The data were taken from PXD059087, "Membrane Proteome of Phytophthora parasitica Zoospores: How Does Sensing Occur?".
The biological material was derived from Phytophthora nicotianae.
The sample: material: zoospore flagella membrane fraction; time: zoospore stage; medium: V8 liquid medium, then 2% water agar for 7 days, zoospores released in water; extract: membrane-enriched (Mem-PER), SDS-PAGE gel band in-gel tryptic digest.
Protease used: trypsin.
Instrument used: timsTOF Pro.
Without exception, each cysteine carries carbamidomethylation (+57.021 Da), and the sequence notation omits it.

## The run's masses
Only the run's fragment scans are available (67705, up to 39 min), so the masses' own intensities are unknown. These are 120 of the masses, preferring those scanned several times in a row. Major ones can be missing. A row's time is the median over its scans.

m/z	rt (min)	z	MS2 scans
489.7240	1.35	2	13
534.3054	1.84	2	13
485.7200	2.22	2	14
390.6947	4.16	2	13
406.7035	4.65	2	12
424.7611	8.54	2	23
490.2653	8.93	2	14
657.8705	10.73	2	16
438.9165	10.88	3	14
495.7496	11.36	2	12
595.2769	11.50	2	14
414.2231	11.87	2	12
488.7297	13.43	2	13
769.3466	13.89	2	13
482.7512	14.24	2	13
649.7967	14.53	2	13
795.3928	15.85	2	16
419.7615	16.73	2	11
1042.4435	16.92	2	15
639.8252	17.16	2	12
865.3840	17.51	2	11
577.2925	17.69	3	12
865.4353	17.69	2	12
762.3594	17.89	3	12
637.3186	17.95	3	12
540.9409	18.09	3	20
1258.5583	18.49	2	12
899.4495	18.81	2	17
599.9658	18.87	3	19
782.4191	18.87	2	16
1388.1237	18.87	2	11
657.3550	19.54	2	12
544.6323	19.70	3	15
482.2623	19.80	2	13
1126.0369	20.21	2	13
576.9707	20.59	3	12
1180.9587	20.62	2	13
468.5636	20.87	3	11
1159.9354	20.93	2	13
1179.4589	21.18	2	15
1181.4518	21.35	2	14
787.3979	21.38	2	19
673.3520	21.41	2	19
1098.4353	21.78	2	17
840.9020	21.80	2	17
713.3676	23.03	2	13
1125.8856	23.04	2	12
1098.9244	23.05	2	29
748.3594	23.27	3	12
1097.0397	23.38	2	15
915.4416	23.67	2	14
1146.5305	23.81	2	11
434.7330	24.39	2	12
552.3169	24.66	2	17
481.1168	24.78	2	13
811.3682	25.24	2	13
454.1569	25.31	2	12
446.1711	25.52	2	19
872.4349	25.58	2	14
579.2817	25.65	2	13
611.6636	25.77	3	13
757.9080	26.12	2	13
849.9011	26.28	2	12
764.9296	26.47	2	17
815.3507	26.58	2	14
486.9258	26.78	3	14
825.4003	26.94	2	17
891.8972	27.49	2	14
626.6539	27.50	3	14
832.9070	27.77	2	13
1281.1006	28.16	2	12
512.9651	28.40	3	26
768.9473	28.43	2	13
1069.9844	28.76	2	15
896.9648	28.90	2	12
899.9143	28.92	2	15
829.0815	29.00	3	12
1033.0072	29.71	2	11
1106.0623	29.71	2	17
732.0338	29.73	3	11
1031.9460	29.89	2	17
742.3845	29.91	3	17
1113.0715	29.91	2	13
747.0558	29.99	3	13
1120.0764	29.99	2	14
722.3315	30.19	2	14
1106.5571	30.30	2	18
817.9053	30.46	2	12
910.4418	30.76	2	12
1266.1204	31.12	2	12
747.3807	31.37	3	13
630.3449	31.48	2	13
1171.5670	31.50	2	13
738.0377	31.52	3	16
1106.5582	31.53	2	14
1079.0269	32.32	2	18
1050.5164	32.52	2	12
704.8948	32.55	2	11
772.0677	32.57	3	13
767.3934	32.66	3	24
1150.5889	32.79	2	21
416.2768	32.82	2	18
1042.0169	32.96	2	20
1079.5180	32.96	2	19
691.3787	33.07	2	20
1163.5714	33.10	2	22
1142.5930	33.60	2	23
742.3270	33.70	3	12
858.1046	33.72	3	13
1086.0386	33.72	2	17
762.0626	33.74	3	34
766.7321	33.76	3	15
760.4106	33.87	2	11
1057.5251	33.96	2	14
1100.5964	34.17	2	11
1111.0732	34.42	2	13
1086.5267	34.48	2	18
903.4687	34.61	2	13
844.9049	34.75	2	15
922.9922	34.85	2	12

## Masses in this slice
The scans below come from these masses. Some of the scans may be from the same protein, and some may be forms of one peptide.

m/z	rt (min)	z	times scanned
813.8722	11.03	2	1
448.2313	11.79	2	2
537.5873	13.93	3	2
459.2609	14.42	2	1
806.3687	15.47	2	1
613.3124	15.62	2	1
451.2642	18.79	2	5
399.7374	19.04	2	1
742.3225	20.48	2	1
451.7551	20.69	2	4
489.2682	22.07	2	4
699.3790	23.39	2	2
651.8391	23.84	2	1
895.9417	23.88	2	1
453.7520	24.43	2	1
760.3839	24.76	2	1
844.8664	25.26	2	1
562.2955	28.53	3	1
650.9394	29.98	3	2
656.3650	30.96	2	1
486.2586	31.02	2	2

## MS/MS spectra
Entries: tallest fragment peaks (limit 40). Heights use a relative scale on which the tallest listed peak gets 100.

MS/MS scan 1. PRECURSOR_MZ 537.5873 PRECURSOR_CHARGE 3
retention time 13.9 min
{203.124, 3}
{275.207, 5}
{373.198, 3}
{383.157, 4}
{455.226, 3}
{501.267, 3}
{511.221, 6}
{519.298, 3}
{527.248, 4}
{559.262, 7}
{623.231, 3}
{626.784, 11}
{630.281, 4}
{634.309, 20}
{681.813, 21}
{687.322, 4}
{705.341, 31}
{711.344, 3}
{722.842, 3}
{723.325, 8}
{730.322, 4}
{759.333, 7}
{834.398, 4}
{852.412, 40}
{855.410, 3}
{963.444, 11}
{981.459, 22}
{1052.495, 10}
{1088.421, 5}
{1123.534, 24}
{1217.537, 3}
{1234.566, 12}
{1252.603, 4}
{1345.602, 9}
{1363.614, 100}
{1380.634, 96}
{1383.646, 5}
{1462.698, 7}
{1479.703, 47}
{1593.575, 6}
Candidate peptides:
1) MVQEAAEFADEDKK (confidence 99%)
Identified fragments:
y12-NH3+	1363.614
y12+	1380.634
y13+	1479.703
y7+	852.412
y6+	705.341
y10+	1123.534
y8+	981.459
y12-H2O++	681.813
y5+	634.309
y11-H2O+	1234.566
y8-H2O+	963.444
y11++	626.784
y9+	1052.495
b7+	759.333
y13-NH3+	1462.698
b5+	559.262
y2+	275.207
y7-H2O+	834.398
y6-H2O+	687.322
a2+	203.124
y4-H2O+	501.267

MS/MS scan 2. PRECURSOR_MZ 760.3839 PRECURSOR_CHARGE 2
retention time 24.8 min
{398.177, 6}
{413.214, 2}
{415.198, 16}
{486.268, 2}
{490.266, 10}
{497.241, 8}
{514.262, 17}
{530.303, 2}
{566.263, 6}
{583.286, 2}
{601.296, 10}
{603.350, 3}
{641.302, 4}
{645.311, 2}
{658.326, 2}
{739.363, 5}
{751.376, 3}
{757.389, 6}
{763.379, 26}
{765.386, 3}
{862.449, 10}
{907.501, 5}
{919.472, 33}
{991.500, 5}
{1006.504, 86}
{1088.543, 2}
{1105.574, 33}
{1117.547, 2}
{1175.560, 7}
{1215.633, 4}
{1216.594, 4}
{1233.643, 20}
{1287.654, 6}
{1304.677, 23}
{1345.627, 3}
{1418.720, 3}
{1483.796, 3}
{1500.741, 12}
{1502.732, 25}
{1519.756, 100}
Candidate peptides:
1) TNAQVSGVCISLDR (confidence 99%)
Identified fragments:
precursor+	1519.756
y9+	1006.504
y8+	919.472
y10+	1105.574
y6+	763.379
y12+	1304.677
y11+	1233.643
b5+	514.262
b4+	415.198
y4+	490.266
y7+	862.449
b6+	601.296
b5-NH3+	497.241
y12-NH3+	1287.654
b8+	757.389
b4-NH3+	398.177
b8-H2O+	739.363
y11-H2O+	1215.633
b7-NH3+	641.302
y11-NH3+	1216.594
y13+	1418.720
b13+	1345.627
precursor-H2O++	751.376
y5+	603.350
a5+	486.268
y10-NH3+	1088.543
b6-H2O+	583.286
int NAQV	413.214
b7+	658.326
b11+	1117.547

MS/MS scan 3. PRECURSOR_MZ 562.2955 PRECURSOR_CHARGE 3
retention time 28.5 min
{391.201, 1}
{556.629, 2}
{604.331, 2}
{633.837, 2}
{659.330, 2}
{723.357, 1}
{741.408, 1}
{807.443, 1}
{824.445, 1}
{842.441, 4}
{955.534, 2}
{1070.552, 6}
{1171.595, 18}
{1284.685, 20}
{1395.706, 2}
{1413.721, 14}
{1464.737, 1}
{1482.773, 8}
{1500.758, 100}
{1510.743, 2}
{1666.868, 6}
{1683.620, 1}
Candidate peptides:
1) ALSELTDLTHTQLDK (confidence 99%)
Identified fragments:
y13+	1500.758
y11+	1284.685
y10+	1171.595
y12+	1413.721
y9+	1070.552
y7+	842.441
y12-H2O+	1395.706
y8+	955.534
y5+	604.331
precursor-NH3+++	556.629
y11-H2O++	633.837

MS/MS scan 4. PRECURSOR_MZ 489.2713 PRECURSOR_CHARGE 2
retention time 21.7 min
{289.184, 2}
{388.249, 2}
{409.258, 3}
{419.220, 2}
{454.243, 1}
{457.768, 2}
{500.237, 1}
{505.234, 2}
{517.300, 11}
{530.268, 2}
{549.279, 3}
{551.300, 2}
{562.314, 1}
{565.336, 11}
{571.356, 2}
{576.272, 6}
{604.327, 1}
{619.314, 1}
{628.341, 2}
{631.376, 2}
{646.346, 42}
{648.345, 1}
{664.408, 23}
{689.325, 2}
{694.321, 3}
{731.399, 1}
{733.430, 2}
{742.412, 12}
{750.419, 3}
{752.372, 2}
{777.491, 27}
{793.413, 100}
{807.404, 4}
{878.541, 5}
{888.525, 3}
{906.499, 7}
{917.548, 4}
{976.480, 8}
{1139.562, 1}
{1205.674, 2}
Candidate peptides:
1) ALFEEVAAK (confidence 99%)
Identified fragments:
y7+	793.413
y6+	646.346
y5+	517.300
y8+	906.499
y6-H2O+	628.341
y4+	388.249
int FEEV	505.234
y3+	289.184

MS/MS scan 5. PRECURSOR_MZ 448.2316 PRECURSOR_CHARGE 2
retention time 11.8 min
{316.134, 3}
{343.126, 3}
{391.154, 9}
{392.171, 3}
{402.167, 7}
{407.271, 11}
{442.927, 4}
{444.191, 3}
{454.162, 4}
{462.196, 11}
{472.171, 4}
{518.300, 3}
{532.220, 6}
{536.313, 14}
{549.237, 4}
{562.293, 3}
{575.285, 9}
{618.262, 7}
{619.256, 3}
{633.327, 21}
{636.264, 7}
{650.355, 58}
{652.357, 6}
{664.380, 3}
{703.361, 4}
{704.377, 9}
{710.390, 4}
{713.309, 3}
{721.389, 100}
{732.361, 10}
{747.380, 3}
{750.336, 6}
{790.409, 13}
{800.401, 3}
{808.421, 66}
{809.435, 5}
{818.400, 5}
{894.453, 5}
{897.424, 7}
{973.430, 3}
Candidate peptides:
1) SSANEFIK (confidence 99%)
Identified fragments:
y6+	721.389
y7+	808.421
y5+	650.355
y5-NH3+	633.327
y4+	536.313
y7-H2O+	790.409
y3+	407.271
b6+	636.264
b6-H2O+	618.262
int SANE	402.167
b5-NH3+	472.171
y4-H2O+	518.300
b4-NH3+	343.126

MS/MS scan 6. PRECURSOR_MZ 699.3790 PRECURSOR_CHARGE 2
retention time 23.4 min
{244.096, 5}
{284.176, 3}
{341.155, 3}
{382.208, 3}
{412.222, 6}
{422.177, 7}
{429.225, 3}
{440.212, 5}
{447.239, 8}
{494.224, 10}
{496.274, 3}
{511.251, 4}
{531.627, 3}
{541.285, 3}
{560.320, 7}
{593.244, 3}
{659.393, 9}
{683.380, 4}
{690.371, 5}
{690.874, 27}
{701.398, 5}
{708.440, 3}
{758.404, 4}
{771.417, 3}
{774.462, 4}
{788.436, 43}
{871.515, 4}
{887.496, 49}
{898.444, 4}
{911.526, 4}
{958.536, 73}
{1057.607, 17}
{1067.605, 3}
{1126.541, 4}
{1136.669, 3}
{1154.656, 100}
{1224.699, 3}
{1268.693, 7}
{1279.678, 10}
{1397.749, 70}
Candidate peptides:
1) ENPVAVEVLYHK (confidence 99%)
Identified fragments:
y10+	1154.656
y8+	958.536
precursor+	1397.749
y7+	887.496
y6+	788.436
precursor-NH3++	690.874
y9+	1057.607
b5-NH3+	494.224
y5+	659.393
y3+	447.239
y11+	1268.693
y4+	560.320
a4+	412.222
b4+	440.212
precursor-H2O++	690.371
b2+	244.096
b5+	511.251
y10-H2O+	1136.669
y2+	284.176
y6-NH3+	771.417
int PVAVE	496.274
int NPVA	382.208
y3-H2O+	429.225

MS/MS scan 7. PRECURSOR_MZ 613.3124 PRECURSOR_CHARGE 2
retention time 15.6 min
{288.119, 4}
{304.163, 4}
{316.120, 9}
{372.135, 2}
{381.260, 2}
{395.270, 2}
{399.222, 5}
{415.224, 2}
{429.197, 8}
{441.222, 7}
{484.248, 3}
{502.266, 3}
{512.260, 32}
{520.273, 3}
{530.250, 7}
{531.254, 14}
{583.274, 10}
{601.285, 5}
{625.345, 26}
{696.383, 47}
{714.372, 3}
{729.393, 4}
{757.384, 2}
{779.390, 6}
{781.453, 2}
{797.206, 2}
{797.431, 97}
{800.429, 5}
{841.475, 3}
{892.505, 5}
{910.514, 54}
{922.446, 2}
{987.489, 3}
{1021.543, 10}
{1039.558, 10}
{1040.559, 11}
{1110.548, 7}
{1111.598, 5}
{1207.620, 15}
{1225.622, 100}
Candidate peptides:
1) DAELTAIAHER (confidence 99%)
Identified fragments:
precursor+	1225.622
y7+	797.431
y8+	910.514
y6+	696.383
y4+	512.260
y5+	625.345
y9+ 13C	1040.559
b6-H2O+	583.274
y9+	1039.558
y9-H2O+	1021.543
b4+	429.197
b5+	530.250
y3+	441.222
b6+	601.285
y8-H2O+	892.505
y7++	399.222
y2+	304.163
a3+	288.119
b7+	714.372
int AELT	415.224

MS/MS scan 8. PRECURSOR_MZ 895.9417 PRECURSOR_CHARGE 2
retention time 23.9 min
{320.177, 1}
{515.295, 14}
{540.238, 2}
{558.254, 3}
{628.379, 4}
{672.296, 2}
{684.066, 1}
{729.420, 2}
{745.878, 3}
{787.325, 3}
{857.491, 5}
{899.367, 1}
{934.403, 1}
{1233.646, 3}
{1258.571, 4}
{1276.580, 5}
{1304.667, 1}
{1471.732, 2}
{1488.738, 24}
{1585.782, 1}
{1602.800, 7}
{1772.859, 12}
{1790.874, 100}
Candidate peptides:
1) TSNPSANDFQTLPVGSR (confidence 99%)
Identified fragments:
precursor+	1790.874
y14+	1488.738
y5+	515.295
y15+	1602.800
y8+	857.491
b12+	1276.580
y6+	628.379
b12-H2O+	1258.571
y11+	1233.646
b8+	787.325
b6+	558.254
b6-H2O+	540.238
y7+	729.420
y14-NH3+	1471.732
b7+	672.296
y15-NH3+	1585.782
b9+	934.403
y12+	1304.667

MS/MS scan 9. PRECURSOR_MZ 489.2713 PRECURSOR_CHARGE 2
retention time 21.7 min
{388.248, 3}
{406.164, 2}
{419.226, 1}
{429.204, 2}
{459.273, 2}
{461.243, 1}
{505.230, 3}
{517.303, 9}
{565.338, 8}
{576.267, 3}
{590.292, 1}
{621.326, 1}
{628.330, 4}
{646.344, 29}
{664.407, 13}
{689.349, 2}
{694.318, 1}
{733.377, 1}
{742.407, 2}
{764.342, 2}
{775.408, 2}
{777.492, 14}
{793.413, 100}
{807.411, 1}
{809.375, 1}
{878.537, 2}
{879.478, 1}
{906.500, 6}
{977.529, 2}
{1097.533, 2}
The same precursor as scan 4 and at about the same time. The peaks in common include scan 4's y5+, y6+, y7+ and y8+.
Candidate peptides:
1) ALFEEVAAK (confidence 99%)
Identified fragments:
y7+	793.413
y6+	646.344
y5+	517.303
y8+	906.500
y6-H2O+	628.330
int FEEV	505.230
y7-H2O+	775.408
int EEVA	429.204
int FEE	406.164
b6+	689.349
b5+	590.292
b4+	461.243

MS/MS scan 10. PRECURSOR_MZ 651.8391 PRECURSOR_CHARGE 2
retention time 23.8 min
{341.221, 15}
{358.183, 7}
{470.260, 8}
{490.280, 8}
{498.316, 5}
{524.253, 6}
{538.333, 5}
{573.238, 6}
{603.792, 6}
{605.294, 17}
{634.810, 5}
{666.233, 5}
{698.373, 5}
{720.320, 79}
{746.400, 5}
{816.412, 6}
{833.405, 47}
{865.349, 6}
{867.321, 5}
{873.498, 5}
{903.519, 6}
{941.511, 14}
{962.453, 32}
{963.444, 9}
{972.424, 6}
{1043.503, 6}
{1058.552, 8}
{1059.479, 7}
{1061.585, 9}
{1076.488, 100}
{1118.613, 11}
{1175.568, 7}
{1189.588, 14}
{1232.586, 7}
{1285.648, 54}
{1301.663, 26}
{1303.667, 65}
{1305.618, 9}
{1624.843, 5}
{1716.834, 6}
Candidate peptides:
1) LLNEIDDDVTR (confidence 90%)
Identified fragments:
y9+	1076.488
y6+	720.320
y7+	833.405
y8+	962.453
y5+	605.294
b3+	341.221
y10+	1189.588
b4+	470.260
y9-NH3+	1059.479
b6+	698.373

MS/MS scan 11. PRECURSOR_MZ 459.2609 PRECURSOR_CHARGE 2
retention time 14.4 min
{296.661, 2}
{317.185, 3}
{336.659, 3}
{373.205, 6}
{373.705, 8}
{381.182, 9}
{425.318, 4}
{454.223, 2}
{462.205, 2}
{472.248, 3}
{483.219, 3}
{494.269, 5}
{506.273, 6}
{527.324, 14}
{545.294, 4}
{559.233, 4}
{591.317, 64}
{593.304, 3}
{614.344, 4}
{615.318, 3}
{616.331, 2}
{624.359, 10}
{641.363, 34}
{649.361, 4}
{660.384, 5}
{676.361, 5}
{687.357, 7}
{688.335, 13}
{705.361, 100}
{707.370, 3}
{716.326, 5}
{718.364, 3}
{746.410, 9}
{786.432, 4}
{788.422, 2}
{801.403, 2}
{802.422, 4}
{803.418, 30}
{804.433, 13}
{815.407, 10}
Candidate peptides:
1) LVNPIM(ox)SK (confidence 99%)
Identified fragments:
y6+	705.361
y5+	591.317
y6-CH4SO+	641.363
y5-CH4SO+	527.324
y7+	804.433
y6-NH3+	688.335
y3+	381.182
y6-H2O+	687.357
y4+	494.269
y7-H2O+	786.432
y3-CH4SO+	317.185

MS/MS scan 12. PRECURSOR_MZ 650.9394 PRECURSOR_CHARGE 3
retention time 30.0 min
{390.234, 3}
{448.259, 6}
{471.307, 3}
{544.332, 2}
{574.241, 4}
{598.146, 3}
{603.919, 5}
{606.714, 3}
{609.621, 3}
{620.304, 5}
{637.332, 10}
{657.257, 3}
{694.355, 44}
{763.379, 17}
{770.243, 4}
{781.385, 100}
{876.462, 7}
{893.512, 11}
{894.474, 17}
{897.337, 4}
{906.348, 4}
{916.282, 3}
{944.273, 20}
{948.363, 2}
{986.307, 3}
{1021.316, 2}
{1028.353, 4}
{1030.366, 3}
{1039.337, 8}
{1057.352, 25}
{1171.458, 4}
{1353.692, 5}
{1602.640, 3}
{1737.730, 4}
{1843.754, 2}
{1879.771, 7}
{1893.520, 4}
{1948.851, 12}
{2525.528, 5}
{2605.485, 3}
Candidate peptides: unassigned

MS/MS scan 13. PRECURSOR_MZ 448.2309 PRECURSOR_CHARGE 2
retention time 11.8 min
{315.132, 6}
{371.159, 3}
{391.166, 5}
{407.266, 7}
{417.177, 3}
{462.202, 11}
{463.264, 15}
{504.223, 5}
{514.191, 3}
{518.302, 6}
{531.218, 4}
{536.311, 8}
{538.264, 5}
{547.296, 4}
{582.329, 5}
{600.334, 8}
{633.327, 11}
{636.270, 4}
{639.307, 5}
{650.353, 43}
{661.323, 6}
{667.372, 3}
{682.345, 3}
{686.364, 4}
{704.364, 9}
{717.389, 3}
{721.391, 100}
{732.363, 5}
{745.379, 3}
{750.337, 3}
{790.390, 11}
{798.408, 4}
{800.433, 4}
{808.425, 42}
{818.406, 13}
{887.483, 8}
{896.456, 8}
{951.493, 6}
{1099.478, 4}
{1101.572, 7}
The same precursor as scan 5 and at about the same time. Recurring here: that scan's b6+, y3+, y4+, y5+, y6+ and y7+.
Candidate peptides:
1) SSANEFIK (confidence 99%)
Identified fragments:
y6+	721.391
y5+	650.353
y7+	808.425
y5-NH3+	633.327
int ANEF	462.202
y6-NH3+	704.364
y4+	536.311
y3+	407.266
int ANE	315.132
y4-H2O+	518.302
int NEF	391.166
b6+	636.270

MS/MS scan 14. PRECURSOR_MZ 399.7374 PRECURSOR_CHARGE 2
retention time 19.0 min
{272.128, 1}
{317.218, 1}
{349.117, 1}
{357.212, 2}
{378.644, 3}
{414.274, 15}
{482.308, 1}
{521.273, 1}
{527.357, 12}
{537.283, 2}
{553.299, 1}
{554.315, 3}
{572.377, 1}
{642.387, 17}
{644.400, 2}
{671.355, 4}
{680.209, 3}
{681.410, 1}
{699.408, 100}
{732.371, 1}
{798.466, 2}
Candidate peptides:
1) VGDLPGLK (confidence 90%)
Identified fragments:
y7+	699.408
y6+	642.387
y4+	414.274
y5+	527.357
b3+	272.128
y3+	317.218
b6-H2O+	521.273

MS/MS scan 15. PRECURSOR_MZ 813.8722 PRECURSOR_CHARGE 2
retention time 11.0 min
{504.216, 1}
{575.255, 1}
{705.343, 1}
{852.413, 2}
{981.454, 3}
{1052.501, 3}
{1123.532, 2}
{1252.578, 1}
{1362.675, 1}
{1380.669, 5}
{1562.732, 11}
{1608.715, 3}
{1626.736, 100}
Compared with scan 1, this peptide measures about 15.99 Da heavier. The peaks in common include scan 1's y6+, y7+, y8+, y9+ and y10+. Shifted by that mass: scan 1's b5+ to 575.255.
Candidate peptides:
1) M(ox)VQEAAEFADEDKK (confidence 90%)
Identified fragments:
precursor+	1626.736
y8+	981.454
y9+	1052.501
y10+	1123.532
y7+	852.413
y11+	1252.578
b4+	504.216
y6+	705.343
b5+	575.255

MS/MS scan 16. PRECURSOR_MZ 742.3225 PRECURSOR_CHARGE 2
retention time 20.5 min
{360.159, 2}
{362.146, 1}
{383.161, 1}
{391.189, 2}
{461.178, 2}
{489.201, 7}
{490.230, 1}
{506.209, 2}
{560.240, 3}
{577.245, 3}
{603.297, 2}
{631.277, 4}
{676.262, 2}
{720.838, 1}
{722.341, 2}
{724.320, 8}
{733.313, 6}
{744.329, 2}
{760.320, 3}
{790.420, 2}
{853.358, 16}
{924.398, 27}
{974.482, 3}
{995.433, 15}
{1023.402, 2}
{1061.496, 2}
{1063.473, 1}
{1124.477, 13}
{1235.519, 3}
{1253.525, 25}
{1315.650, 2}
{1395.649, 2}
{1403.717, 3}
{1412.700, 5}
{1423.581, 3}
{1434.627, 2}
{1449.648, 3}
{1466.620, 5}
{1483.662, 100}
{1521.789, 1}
Candidate peptides:
1) MVQ(deam)EAAEFADEDK (confidence 99%)
Identified fragments:
y8+	924.398
y11+	1253.525
y7+	853.358
y9+	995.433
y10+	1124.477
y6+	724.320
b4+	489.201
precursor-H2O++	733.313
b6+	631.277
b7+	760.320
y11-H2O+	1235.519
y5+	577.245
b5+	560.240
b3+	360.159
y4+	506.209

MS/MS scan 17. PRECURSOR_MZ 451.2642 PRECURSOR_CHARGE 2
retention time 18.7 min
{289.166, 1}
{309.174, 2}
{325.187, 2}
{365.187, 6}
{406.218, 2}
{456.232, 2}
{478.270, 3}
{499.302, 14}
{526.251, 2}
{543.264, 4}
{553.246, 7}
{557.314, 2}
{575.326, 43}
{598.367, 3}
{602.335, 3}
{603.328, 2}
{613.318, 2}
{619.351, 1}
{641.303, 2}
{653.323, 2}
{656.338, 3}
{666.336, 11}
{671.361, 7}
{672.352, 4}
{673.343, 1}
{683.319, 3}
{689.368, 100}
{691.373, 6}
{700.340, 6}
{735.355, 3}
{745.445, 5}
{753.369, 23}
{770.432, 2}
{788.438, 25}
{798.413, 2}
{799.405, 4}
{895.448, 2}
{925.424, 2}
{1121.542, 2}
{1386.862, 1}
Relative to scan 11, this peptide measures about 15.99 Da lighter. Shifted by that mass: that scan's y3+ to 365.187, y4+ to 478.270, y5+ to 575.326, y6+ to 689.368, y7+ to 788.438.
Candidate peptides:
1) LVNPIMSK (confidence 99%)
Identified fragments:
y6+	689.368
y5+	575.326
y7+	788.438
y6-H2O+	671.361
y3+	365.187
y4+	478.270
int NPI	325.187
y5-H2O+	557.314
int NPIM	456.232
y7-H2O+	770.432

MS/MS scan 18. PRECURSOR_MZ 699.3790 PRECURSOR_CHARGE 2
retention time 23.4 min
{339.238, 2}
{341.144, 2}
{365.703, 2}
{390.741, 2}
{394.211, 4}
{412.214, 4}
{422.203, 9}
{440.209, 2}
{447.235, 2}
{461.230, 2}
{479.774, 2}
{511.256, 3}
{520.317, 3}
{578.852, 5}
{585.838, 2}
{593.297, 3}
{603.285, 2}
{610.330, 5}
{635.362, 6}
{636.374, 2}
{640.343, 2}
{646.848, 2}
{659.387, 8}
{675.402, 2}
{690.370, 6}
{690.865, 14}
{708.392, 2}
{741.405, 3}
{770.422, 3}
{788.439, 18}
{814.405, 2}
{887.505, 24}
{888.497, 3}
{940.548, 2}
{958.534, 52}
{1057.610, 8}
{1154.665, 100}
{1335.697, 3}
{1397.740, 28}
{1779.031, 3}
Same precursor as scan 6 and at about the same time. Shared peaks include scan 6's b5+, y3+, y5+, y6+, y7+, y8+, y9+ and y10+.
Candidate peptides:
1) ENPVAVEVLYHK (confidence 99%)
Identified fragments:
y10+	1154.665
y8+	958.534
y7+	887.505
y6+	788.439
precursor-NH3++	690.865
b4-H2O+	422.203
y5+	659.387
y9+	1057.610
precursor-H2O++	690.370
b6+	610.330
y6-H2O+	770.422
b6-NH3+	593.297
b5+	511.256
y3+	447.235
y8-H2O+	940.548
b4+	440.209
y8++	479.774
b3+	341.144

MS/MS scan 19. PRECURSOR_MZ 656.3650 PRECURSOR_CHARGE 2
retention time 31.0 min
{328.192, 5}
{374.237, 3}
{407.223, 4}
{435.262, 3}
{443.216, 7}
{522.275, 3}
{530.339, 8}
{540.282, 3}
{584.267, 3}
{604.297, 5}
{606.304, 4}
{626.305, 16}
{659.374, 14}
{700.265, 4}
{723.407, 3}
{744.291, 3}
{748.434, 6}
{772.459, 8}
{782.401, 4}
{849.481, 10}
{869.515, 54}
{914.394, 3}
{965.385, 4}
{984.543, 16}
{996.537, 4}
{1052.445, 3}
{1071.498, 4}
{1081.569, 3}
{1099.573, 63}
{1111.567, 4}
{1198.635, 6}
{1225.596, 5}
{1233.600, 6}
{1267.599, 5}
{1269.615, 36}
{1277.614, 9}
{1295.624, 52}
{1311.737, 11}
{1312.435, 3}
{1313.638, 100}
Candidate peptides:
1) LVDDPLEGVNLK (confidence 99%)
Identified fragments:
y10+	1099.573
y8+	869.515
y9+	984.543
y6+	659.374
y7+	772.459
y5+	530.339
b4+	443.216
y11+	1198.635
b3+	328.192
b7+	782.401
y10-H2O+	1081.569
y3+	374.237
y8++	435.262

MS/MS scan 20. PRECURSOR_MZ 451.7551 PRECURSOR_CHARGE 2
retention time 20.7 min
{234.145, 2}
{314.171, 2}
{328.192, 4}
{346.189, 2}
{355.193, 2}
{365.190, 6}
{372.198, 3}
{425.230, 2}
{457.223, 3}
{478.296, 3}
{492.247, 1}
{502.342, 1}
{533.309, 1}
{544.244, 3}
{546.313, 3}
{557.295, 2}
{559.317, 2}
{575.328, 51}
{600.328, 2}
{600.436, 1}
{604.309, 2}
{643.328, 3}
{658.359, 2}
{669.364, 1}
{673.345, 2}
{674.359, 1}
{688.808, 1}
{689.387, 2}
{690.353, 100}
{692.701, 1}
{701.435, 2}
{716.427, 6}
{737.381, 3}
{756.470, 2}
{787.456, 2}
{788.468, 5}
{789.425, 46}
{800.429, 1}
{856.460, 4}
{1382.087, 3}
Against scan 17, this peptide measures about 0.98 Da heavier. Shared peaks include scan 17's y3+ and y5+. Moved by the same mass: that scan's y6+ to 690.353, y7+ to 789.425.
Candidate peptides:
1) LVN(deam)PIMSK (confidence 99%)
Identified fragments:
y6+	690.353
y5+	575.328
y7+	789.425
y3+	365.190
b3+	328.192
y2+	234.145
b6+	669.364

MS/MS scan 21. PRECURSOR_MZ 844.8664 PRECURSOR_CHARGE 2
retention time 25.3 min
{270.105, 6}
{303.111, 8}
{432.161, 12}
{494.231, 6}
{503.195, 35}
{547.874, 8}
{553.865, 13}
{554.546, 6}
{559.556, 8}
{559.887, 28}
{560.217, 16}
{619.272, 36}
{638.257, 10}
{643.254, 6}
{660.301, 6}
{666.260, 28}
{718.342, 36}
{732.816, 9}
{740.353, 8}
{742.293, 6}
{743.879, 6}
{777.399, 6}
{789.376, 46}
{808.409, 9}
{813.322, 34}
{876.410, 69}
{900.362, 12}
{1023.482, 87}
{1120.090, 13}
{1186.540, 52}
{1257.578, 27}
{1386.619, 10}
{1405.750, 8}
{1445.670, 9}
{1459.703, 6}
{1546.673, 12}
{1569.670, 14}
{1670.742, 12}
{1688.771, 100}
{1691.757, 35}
Candidate peptides:
1) AACEAYFSAVEADER (confidence 99%)
Identified fragments:
y9+	1023.482
y8+	876.410
y10+	1186.540
y7+	789.376
y5+	619.272
y6+	718.342
b5+	503.195
b7+	813.322
b6+	666.260
y11+	1257.578
y13+	1546.673
b8+	900.362
b4+	432.161
y12+	1386.619
b3+	303.111

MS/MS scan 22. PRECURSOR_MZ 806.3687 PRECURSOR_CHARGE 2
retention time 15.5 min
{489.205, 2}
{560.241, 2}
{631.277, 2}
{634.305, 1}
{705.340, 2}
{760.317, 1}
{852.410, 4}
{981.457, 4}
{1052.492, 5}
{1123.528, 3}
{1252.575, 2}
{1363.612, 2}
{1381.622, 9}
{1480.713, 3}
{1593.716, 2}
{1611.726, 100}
Compared with scan 1, this peptide measures about 0.98 Da heavier. Shared peaks include that scan's y5+, y6+, y7+, y8+, y9+ and y10+. Shifted by that mass: that scan's b5+ to 560.241, b7+ to 760.317, y12+ to 1381.622.
Candidate peptides:
1) MVQ(deam)EAAEFADEDKK (confidence 99%)
Identified fragments:
precursor+	1611.726
y12+	1381.622
y9+	1052.492
y7+	852.410
y8+	981.457
y10+	1123.528
b4+	489.205
y11+	1252.575
b6+	631.277
y6+	705.340
b5+	560.241
y12-H2O+	1363.612
b7+	760.317
y5+	634.305

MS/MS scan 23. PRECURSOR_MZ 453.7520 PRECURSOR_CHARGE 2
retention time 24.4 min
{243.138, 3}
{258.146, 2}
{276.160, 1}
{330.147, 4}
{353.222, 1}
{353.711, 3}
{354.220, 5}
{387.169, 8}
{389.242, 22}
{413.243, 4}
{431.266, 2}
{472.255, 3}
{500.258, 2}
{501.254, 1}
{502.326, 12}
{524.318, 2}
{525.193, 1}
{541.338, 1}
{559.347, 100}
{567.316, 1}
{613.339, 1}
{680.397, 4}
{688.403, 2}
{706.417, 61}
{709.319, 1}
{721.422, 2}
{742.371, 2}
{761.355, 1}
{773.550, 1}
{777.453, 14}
Candidate peptides:
1) EAFGILEK (confidence 99%)
Identified fragments:
y5+	559.347
y6+	706.417
y3+	389.242
y7+	777.453
y4+	502.326
b4-H2O+	387.169
int GILE	413.243
b3-H2O+	330.147
y6++	353.711
y2-H2O+	258.146
y6-H2O+	688.403
b5-H2O+	500.258
int FGIL	431.266
y5-H2O+	541.338
b6-H2O+	613.339
y2+	276.160

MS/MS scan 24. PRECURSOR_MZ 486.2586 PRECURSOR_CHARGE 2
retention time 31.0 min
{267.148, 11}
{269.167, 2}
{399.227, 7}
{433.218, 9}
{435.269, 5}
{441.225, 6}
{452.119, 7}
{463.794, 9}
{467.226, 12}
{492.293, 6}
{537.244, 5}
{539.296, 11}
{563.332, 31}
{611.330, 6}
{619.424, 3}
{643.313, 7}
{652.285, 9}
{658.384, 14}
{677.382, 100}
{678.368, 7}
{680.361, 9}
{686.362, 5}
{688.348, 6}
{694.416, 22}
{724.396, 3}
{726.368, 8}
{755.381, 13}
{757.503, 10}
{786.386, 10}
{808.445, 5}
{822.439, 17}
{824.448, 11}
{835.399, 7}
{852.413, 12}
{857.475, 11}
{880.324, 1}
Candidate peptides:
1) FFNAGLFR (confidence 99%)
Identified fragments:
y6+	677.382
y5+	563.332
a2+	267.148
y7+	824.448
y4+	492.293
b5+	537.244
y3+	435.269

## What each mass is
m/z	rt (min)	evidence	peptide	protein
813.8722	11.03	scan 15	M(ox)VQEAAEFADEDKK	Luminal-binding protein (W2LNS6)
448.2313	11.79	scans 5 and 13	SSANEFIK	Orotidine 5'-phosphate decarboxylase (W2NAH4)
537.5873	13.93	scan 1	MVQEAAEFADEDKK	Luminal-binding protein (W2LNS6)
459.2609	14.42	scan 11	LVNPIM(ox)SK	Luminal-binding protein (W2LNS6)
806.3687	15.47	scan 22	MVQ(deam)EAAEFADEDKK	Luminal-binding protein (W2LNS6)
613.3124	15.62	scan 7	DAELTAIAHER	Heat shock 70 kDa protein 4L (A0A0W8CYH9)
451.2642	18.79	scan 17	LVNPIMSK	Luminal-binding protein (W2LNS6)
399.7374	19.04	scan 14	VGDLPGLK	Carboxypeptidase (W2J3A2)
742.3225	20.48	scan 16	MVQ(deam)EAAEFADEDK	Luminal-binding protein (W2LNS6)
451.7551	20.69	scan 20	LVN(deam)PIMSK	Luminal-binding protein (W2LNS6)
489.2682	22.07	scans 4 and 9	ALFEEVAAK	Orotidine 5'-phosphate decarboxylase (W2NAH4)
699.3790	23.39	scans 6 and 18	ENPVAVEVLYHK	Dynein regulatory complex protein 10 (A0A0W8DBD5)
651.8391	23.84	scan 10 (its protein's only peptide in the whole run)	LLNEIDDDVTR	t-SNARE coiled-coil homology domain-containing protein (A0A0W8CNW0) (rests on one peptide)
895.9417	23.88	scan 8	TSNPSANDFQTLPVGSR	Orotidine 5'-phosphate decarboxylase (W2NAH4)
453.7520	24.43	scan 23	EAFGILEK	Orotidine 5'-phosphate decarboxylase (W2NAH4)
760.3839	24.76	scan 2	TNAQVSGVCISLDR	Orotidine 5'-phosphate decarboxylase (W2NAH4)
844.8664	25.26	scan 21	AACEAYFSAVEADER	Heat shock 70 kDa protein 4L (A0A0W8CYH9)
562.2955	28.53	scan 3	ALSELTDLTHTQLDK	Dynein regulatory complex protein 10 (A0A0W8DBD5)
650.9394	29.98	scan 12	unassigned	-
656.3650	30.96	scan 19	LVDDPLEGVNLK	Carboxypeptidase (W2J3A2)
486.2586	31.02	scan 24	FFNAGLFR	Orotidine 5'-phosphate decarboxylase (W2NAH4)

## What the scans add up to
- Scans 1, 11, 15, 16, 17, 20 and 22: 3 peptides of Luminal-binding protein (L914_04062, W2LNS6). These scans cover residues 544-557 and 627-634 of its 658 residues.
- Scans 2, 4, 5, 8, 9, 13, 23 and 24: 6 peptides of Orotidine 5'-phosphate decarboxylase (L914_09918, W2NAH4). These scans cover residues 146-171, 274-281, 305-312 and 407-428 of its 494 residues.
- Scans 3, 6 and 18: 2 peptides of Dynein regulatory complex protein 10 (AM588_10004523, A0A0W8DBD5). These scans cover residues 94-105 and 122-136 of its 443 residues.
- Scans 7 and 21: 2 peptides of Heat shock 70 kDa protein 4L (AM587_10016038, A0A0W8CYH9). These scans cover residues 429-439 and 503-517 of its 702 residues.
- Scans 14 and 19: 2 peptides of Carboxypeptidase (AM587_10007712, W2J3A2). These scans cover residues 27-34 and 186-197 of its 554 residues.